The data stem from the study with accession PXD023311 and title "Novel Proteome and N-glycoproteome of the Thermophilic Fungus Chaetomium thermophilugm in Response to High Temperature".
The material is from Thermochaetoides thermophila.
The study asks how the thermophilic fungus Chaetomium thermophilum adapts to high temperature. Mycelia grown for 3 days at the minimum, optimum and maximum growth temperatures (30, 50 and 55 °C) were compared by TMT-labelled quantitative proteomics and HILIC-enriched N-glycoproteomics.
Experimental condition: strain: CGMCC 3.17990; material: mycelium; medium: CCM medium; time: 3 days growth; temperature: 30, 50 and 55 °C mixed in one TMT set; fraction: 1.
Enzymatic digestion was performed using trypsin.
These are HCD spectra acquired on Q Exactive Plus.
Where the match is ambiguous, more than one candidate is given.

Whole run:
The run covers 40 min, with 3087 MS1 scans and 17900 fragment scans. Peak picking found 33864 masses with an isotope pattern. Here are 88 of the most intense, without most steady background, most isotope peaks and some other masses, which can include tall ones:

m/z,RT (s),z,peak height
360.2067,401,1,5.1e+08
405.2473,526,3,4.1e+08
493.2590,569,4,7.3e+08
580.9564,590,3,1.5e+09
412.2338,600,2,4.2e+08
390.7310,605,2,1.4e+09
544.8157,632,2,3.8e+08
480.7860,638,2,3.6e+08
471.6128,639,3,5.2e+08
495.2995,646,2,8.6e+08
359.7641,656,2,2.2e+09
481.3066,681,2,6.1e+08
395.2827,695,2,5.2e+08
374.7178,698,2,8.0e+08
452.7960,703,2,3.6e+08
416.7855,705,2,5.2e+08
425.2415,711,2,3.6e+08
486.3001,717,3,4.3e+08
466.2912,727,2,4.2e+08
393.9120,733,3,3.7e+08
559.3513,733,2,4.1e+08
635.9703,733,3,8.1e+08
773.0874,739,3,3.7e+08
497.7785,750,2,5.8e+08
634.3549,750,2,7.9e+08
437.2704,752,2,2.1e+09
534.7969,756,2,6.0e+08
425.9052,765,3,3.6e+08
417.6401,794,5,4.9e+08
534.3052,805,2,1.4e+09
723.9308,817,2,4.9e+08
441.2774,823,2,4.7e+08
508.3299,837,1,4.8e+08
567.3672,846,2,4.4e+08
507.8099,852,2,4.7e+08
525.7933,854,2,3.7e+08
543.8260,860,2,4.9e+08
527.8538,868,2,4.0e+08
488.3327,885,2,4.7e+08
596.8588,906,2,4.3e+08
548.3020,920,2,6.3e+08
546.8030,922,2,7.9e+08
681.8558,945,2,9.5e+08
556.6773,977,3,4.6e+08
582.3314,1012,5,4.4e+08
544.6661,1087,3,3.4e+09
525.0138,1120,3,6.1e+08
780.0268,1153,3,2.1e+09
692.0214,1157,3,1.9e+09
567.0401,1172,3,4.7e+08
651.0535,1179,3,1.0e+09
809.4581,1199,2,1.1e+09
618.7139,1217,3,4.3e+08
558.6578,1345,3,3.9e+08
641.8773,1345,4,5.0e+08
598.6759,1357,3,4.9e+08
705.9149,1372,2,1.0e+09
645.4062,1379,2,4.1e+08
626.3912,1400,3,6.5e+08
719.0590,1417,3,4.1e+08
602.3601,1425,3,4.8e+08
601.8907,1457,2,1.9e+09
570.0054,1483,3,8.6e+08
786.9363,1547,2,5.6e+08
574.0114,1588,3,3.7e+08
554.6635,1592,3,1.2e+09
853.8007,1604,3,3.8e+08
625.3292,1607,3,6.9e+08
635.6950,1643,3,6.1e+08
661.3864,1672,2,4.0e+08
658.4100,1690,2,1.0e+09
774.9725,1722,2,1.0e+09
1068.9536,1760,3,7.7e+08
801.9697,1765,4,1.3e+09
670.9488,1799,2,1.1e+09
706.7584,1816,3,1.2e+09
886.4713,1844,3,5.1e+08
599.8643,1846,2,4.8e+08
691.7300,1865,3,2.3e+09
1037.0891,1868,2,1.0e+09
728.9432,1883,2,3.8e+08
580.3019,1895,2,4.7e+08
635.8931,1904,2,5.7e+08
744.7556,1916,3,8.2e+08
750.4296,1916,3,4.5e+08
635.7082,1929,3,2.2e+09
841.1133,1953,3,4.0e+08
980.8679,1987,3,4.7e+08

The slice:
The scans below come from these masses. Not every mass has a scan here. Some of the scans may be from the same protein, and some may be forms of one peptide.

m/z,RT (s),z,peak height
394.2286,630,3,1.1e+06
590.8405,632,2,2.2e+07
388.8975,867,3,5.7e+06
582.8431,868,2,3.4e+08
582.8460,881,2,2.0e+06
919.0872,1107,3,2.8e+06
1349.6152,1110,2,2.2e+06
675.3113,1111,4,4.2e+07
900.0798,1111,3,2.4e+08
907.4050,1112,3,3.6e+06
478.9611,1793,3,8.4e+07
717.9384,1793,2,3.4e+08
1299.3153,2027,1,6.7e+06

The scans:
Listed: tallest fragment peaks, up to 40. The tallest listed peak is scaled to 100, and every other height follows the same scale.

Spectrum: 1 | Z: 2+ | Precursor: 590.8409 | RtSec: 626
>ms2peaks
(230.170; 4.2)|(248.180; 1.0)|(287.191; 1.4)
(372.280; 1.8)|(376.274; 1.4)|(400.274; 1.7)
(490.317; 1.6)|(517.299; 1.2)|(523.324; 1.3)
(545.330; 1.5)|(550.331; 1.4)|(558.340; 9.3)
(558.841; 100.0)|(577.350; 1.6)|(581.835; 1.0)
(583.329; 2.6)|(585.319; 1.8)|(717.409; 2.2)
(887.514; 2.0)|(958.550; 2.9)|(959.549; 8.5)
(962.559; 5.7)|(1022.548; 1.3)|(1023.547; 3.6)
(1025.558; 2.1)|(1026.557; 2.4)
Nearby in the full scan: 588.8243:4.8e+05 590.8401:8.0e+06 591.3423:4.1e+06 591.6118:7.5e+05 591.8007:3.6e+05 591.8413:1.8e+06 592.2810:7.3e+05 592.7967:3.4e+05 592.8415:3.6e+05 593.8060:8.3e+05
Best hit: [TMT6plex]-GLGM[Oxidation]SNK[TMT6plex], 90%
Fragment ions:
mz,ion
230.170,tag ion
287.191,b1
372.280,a2
376.274,y1
400.274,b2
490.317,y2
558.841,prec-CH4SO^2+
577.350,y3
581.835,prec-H2O^2+
717.409,y5-CH4SO

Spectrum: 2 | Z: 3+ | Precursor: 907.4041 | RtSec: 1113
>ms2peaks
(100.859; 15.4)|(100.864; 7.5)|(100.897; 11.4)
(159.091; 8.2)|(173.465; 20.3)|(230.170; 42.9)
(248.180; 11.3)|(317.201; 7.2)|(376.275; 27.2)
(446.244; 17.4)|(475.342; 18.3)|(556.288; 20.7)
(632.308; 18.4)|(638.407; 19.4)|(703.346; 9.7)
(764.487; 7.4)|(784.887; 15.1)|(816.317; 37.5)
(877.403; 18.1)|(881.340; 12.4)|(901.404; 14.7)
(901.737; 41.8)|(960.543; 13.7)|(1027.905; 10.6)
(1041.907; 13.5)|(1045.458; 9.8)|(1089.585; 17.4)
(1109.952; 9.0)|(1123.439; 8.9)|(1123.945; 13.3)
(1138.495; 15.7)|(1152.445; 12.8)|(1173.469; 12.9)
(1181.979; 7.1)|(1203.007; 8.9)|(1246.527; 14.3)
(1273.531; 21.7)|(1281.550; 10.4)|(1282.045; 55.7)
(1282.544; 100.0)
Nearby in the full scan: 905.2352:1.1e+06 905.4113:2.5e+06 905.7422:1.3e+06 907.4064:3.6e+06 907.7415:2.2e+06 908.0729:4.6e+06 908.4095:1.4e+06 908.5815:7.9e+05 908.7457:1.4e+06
Best hit: [TMT6plex]-SEGEAC[Carbamidomethyl]C[Carbamidomethyl]EWVGDEGAGHYVK[TMT6plex] with a sodium ion in place of a proton (+21.982 Da) (unlocalised), 90%
Fragment ions:
mz,ion
159.091,immonium W
230.170,tag ion
317.201,b1
376.275,y1
446.244,b2
475.342,y2
632.308,b4
638.407,y3
703.346,b5
784.887,y12^2+
901.404,prec-H2O^3+
901.737,prec-NH3^3+
960.543,y7
1041.907,b17^2+
1089.585,y8
1123.439,b18^2+
1123.945,b18^2+ isotope
1152.445,b8

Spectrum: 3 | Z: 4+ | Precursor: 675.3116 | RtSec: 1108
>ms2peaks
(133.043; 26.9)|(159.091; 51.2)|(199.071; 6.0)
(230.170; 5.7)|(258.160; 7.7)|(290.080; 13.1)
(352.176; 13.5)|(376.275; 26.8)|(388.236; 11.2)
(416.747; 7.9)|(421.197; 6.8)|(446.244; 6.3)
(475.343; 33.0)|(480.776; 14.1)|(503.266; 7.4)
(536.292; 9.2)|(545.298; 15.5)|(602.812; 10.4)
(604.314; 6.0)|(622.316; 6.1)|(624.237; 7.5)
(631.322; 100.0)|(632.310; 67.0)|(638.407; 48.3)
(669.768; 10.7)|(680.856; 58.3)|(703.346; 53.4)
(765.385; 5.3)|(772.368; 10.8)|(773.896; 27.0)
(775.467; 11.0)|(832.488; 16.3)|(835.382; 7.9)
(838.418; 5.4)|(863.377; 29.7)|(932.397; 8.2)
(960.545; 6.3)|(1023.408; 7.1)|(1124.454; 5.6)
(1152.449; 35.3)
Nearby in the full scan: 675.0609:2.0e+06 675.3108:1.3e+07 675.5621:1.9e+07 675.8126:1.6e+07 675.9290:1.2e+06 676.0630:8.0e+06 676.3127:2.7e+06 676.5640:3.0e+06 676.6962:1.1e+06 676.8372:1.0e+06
Compared with scan 2, the neutral mass is about 21.97 Da lighter. The peaks in common include scan 2's b2, b4, b5, b8, y1, y2, y3 and y7. Shifted by that mass, divided by the ion's charge: scan 2's y12^2+ to 773.896.
Best hit: [TMT6plex]-SEGEAC[Carbamidomethyl]C[Carbamidomethyl]EWVGDEGAGHYVK[TMT6plex], 99%
Fragment ions:
mz,ion
133.043,immonium C(cam)
159.091,immonium W
230.170,tag ion
290.080,int. C[Carbamidomethyl]E
376.275,y1
388.236,y4^2+
416.747,y5^2+
446.244,b2
475.343,y2
480.776,y7^2+
503.266,b3
536.292,y8-H2O^2+
545.298,y8^2+
602.812,y9^2+
604.314,a4
622.316,y10-H2O^2+
631.322,y10^2+
632.310,b4
638.407,y3
680.856,y11^2+
703.346,b5
765.385,y12-NH3^2+
773.896,y12^2+
775.467,y4
832.488,y5
835.382,a6
838.418,y13^2+
863.377,b6
960.545,y7
1023.408,b7
1124.454,a8
1152.449,b8

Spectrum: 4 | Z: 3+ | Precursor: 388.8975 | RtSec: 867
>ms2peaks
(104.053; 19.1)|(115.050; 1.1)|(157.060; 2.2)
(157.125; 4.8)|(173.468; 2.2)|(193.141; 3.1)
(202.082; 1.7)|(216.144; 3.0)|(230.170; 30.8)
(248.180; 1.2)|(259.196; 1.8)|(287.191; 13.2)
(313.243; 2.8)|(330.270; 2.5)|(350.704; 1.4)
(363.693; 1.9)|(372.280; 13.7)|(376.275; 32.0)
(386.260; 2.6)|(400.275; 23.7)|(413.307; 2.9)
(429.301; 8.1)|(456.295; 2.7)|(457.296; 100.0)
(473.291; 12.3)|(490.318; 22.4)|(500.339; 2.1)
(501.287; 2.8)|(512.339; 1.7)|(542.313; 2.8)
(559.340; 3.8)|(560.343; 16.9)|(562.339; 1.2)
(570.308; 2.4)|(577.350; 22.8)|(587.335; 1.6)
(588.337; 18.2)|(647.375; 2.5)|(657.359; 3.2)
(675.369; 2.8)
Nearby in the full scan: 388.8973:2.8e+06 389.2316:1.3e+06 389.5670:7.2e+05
Compared with scan 1, this peptide measures about 16.00 Da lighter. Shared peaks include scan 1's b1, b2, y1, y2 and y3.
Best hit: [TMT6plex]-GLGMSNK[TMT6plex], 99%
Fragment ions:
mz,ion
104.053,immonium M
202.082,int. SN
230.170,tag ion
259.196,a1
287.191,b1
372.280,a2
376.275,y1
400.275,b2
429.301,a3
457.296,b3
473.291,y2-NH3
490.318,y2
559.340,y3-H2O
560.343,a4
577.350,y3
588.337,b4
647.375,a5
657.359,b5-H2O
675.369,b5

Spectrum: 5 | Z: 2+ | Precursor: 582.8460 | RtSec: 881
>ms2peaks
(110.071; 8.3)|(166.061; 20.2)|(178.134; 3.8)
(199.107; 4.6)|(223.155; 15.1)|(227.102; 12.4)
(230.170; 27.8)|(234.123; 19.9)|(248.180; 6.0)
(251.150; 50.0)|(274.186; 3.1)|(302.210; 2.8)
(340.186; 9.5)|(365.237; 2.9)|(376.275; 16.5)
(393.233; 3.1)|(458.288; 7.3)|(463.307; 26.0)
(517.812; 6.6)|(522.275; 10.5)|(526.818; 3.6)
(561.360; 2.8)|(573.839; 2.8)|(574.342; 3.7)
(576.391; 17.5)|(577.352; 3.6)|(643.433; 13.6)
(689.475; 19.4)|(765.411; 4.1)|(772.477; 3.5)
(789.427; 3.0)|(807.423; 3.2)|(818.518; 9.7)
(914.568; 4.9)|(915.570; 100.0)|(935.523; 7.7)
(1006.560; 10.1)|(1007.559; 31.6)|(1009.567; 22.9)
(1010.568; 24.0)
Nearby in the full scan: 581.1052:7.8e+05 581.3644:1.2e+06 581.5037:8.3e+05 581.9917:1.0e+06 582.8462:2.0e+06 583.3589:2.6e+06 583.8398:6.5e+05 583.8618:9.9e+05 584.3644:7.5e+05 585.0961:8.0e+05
Best hit: [TMT6plex]-GLGMSNK[TMT6plex], 90%
Fragment ions:
mz,ion
230.170,tag ion
376.275,y1
573.839,prec-H2O^2+
574.342,prec-NH3^2+
577.352,y3
765.411,y5
789.427,b6

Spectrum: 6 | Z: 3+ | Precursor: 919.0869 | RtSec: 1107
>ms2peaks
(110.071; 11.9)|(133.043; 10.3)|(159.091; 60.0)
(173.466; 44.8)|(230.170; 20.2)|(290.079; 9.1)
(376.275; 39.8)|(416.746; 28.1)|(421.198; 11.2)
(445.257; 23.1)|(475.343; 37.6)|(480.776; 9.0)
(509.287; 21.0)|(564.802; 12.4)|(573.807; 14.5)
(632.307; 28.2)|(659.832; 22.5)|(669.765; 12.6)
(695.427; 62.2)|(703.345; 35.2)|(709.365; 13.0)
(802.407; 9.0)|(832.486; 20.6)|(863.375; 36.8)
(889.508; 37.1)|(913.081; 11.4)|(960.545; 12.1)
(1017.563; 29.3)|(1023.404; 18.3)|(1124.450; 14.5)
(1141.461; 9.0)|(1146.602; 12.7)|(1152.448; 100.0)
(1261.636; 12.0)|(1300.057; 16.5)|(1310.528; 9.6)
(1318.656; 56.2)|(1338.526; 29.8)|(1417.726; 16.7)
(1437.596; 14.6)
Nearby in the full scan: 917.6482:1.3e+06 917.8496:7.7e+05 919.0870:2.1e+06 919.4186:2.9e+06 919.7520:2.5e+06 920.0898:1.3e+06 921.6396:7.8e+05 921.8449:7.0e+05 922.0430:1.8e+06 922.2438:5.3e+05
Best hit: unknown

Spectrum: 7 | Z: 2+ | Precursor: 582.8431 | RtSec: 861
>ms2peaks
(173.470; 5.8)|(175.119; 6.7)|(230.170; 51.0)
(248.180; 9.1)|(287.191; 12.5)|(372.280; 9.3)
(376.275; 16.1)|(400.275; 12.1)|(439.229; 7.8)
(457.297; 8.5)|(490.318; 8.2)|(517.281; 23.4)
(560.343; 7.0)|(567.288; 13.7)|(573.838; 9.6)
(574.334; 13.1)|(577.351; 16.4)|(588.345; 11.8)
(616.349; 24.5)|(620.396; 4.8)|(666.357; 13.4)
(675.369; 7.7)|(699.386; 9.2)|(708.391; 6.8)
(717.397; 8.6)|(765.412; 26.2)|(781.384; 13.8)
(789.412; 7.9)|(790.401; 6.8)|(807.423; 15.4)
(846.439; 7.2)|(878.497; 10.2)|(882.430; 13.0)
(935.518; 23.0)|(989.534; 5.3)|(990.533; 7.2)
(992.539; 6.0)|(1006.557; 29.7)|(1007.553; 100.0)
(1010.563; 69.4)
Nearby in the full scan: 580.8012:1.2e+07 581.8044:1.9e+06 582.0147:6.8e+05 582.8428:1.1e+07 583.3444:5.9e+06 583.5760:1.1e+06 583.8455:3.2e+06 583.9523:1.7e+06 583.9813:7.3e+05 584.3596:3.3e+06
The same neutral mass as scan 4, in a different charge state and at about the same time. The peaks in common include that scan's b1, b2, b3, b5, y1, y2 and y3.
Best hit: [TMT6plex]-GLGMSNK[TMT6plex], 99%
Fragment ions:
mz,ion
230.170,tag ion
287.191,b1
372.280,a2
376.275,y1
400.275,b2
457.297,b3
490.318,y2
573.838,prec-H2O^2+
574.334,prec-NH3^2+
577.351,y3
675.369,b5
708.391,y4
765.412,y5
789.412,b6
878.497,y6

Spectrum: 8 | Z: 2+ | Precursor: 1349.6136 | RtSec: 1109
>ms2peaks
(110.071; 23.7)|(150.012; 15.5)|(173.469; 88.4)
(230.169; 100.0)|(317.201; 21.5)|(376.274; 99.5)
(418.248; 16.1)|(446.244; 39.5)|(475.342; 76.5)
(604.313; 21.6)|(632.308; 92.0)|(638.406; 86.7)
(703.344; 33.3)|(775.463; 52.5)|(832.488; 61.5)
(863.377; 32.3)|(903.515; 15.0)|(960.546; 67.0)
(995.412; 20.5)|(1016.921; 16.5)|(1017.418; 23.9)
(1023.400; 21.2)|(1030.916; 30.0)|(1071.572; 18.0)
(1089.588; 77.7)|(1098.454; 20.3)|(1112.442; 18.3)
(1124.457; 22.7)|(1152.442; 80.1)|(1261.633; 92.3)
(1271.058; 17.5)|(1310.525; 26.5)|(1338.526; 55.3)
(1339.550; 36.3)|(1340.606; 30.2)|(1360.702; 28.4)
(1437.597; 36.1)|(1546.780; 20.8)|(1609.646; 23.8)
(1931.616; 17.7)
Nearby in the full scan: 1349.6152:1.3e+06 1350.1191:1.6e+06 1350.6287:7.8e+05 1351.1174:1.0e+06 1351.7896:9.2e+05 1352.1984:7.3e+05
The same neutral mass as scan 3, in a different charge state and at about the same time. Shared peaks include scan 3's b7, b8, y1, y2, y3, y4, y5 and y7.
Best hit: [TMT6plex]-SEGEAC[Carbamidomethyl]C[Carbamidomethyl]EWVGDEGAGHYVK[TMT6plex], 99%
Fragment ions:
mz,ion
110.071,immonium H
230.169,tag ion
317.201,b1
376.274,y1
418.248,a2
446.244,b2
475.342,y2
604.313,a4
632.308,b4
638.406,y3
703.344,b5
775.463,y4
832.488,y5
863.377,b6
903.515,y6
960.546,y7
995.412,a7
1023.400,b7
1030.916,b17^2+
1071.572,y8-H2O
1089.588,y8
1112.442,b18^2+
1124.457,a8
1152.442,b8
1261.633,y10
1310.525,a9
1338.526,b9
1340.606,prec-H2O^2+
1360.702,y11
1437.597,b10
1546.780,y12
1609.646,b12

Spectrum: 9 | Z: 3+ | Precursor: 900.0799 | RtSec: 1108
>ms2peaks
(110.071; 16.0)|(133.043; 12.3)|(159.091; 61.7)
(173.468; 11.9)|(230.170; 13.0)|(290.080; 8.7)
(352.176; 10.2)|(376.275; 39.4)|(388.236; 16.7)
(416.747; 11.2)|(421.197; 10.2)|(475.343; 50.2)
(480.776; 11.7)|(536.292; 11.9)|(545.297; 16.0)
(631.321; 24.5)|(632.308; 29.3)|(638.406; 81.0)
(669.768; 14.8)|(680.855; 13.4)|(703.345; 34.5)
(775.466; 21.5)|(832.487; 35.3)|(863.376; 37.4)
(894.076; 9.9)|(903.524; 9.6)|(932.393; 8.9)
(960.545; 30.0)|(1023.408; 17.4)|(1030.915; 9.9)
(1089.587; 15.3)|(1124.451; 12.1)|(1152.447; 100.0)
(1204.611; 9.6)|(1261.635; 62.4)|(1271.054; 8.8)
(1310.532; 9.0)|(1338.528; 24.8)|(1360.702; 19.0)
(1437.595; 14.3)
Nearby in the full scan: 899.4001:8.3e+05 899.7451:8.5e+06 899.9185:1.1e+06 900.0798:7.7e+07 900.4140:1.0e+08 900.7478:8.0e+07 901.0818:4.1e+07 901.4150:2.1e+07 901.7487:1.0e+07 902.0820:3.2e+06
The same neutral mass as scan 3, at another charge and at about the same time. Recurring here: that scan's y4^2+, y5, y5^2+, y7, y7^2+, y8^2+, y10^2+ and y11^2+.
Best hit: [TMT6plex]-SEGEAC[Carbamidomethyl]C[Carbamidomethyl]EWVGDEGAGHYVK[TMT6plex], 99%
Fragment ions:
mz,ion
110.071,immonium H
133.043,immonium C(cam)
159.091,immonium W
230.170,tag ion
290.080,int. C[Carbamidomethyl]E
376.275,y1
388.236,y4^2+
416.747,y5^2+
475.343,y2
480.776,y7^2+
536.292,y8-H2O^2+
545.297,y8^2+
631.321,y10^2+
632.308,b4
638.406,y3
680.855,y11^2+
703.345,b5
775.466,y4
832.487,y5
863.376,b6
894.076,prec-H2O^3+
903.524,y6
960.545,y7
1023.408,b7
1030.915,b17^2+
1089.587,y8
1124.451,a8
1152.447,b8
1204.611,y9
1261.635,y10
1310.532,a9
1338.528,b9
1360.702,y11
1437.595,b10

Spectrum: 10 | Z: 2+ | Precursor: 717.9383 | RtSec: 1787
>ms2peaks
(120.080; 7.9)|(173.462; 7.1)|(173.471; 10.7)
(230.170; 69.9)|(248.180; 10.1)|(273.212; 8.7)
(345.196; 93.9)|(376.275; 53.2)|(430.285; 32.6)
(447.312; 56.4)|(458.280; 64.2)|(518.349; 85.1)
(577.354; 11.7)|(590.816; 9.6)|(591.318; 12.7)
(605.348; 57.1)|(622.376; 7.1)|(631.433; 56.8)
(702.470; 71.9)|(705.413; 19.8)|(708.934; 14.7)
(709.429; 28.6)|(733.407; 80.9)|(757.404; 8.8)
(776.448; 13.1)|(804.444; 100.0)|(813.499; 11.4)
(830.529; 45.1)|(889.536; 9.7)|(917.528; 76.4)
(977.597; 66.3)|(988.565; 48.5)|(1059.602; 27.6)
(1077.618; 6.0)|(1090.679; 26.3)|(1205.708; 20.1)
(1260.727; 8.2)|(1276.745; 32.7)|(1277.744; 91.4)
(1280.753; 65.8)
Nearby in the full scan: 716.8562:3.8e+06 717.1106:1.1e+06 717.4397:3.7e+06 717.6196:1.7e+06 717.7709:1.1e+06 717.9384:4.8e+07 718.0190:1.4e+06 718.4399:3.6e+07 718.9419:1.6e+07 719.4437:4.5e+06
Best hit: [TMT6plex]-DIFQAIAAK[TMT6plex], 99%
Fragment ions:
mz,ion
120.080,immonium F
230.170,tag ion
345.196,b1
376.275,y1
430.285,a2
447.312,y2
458.280,b2
518.349,y3
577.354,a3
605.348,b3
631.433,y4
702.470,y5
705.413,a4
708.934,prec-H2O^2+
709.429,prec-NH3^2+
733.407,b4
776.448,a5
804.444,b5
813.499,y6-NH3
830.529,y6
889.536,a6
917.528,b6
977.597,y7
988.565,b7
1059.602,b8
1090.679,y8

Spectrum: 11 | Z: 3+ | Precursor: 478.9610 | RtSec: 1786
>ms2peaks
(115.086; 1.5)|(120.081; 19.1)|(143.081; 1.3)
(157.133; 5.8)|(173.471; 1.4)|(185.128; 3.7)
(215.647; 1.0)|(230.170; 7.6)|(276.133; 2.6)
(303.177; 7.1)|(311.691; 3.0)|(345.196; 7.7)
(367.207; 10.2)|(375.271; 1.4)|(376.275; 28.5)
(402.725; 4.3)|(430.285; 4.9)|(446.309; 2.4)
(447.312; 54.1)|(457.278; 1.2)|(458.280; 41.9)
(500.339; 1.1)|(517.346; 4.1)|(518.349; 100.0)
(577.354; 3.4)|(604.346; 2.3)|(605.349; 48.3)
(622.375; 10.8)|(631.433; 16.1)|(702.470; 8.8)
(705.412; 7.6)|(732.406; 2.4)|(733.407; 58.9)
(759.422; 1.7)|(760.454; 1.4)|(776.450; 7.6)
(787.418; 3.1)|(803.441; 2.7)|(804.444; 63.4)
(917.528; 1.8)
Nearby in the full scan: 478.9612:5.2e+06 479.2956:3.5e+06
Same neutral mass as scan 10, at another charge and at about the same time. The peaks in common include scan 10's b4, b5, b6, y1, y2, y3, y4 and y5.
Best hit: [TMT6plex]-DIFQAIAAK[TMT6plex], 99%
Fragment ions:
mz,ion
115.086,int. AA-CO
120.081,immonium F
143.081,int. AA
157.133,int. AI-CO
185.128,int. AI
215.647,y2-NH3^2+
230.170,tag ion
276.133,int. FQ
345.196,b1
376.275,y1
430.285,a2
447.312,y2
458.280,b2
500.339,y3-H2O
518.349,y3
577.354,a3
605.349,b3
631.433,y4
702.470,y5
705.412,a4
733.407,b4
776.450,a5
787.418,b5-NH3
804.444,b5
917.528,b6

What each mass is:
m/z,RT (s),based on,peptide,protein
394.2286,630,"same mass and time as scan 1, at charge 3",[TMT6plex]-GLGM[Oxidation]SNK[TMT6plex],"6-phosphogluconate dehydrogenase, decarboxylating (G0SEZ8)"
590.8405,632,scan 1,[TMT6plex]-GLGM[Oxidation]SNK[TMT6plex],"6-phosphogluconate dehydrogenase, decarboxylating (G0SEZ8)"
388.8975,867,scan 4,[TMT6plex]-GLGMSNK[TMT6plex],"6-phosphogluconate dehydrogenase, decarboxylating (G0SEZ8)"
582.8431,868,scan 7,[TMT6plex]-GLGMSNK[TMT6plex],"6-phosphogluconate dehydrogenase, decarboxylating (G0SEZ8)"
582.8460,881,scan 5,[TMT6plex]-GLGMSNK[TMT6plex],"6-phosphogluconate dehydrogenase, decarboxylating (G0SEZ8)"
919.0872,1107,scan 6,unknown,-
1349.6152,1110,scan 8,[TMT6plex]-SEGEAC[Carbamidomethyl]C[Carbamidomethyl]EWVGDEGAGHYVK[TMT6plex],"6-phosphogluconate dehydrogenase, decarboxylating (G0SEZ8)"
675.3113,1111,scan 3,[TMT6plex]-SEGEAC[Carbamidomethyl]C[Carbamidomethyl]EWVGDEGAGHYVK[TMT6plex],"6-phosphogluconate dehydrogenase, decarboxylating (G0SEZ8)"
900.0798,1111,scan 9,[TMT6plex]-SEGEAC[Carbamidomethyl]C[Carbamidomethyl]EWVGDEGAGHYVK[TMT6plex],"6-phosphogluconate dehydrogenase, decarboxylating (G0SEZ8)"
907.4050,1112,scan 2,[TMT6plex]-SEGEAC[Carbamidomethyl]C[Carbamidomethyl]EWVGDEGAGHYVK[TMT6plex] + a sodium ion in place of a proton (+21.982 Da) (site open),"6-phosphogluconate dehydrogenase, decarboxylating (G0SEZ8)"
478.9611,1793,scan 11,[TMT6plex]-DIFQAIAAK[TMT6plex],"6-phosphogluconate dehydrogenase, decarboxylating (G0SEZ8)"
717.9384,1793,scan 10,[TMT6plex]-DIFQAIAAK[TMT6plex],"6-phosphogluconate dehydrogenase, decarboxylating (G0SEZ8)"
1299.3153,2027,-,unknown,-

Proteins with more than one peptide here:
- Scans 1, 2, 3, 4, 5, 7, 8, 9, 10 and 11: 3 peptides of 6-phosphogluconate dehydrogenase, decarboxylating (CTHT_0060270, G0SEZ8, Chaetomium thermophilum). These scans cover residues 193-221 and 245-251 of its 528 residues.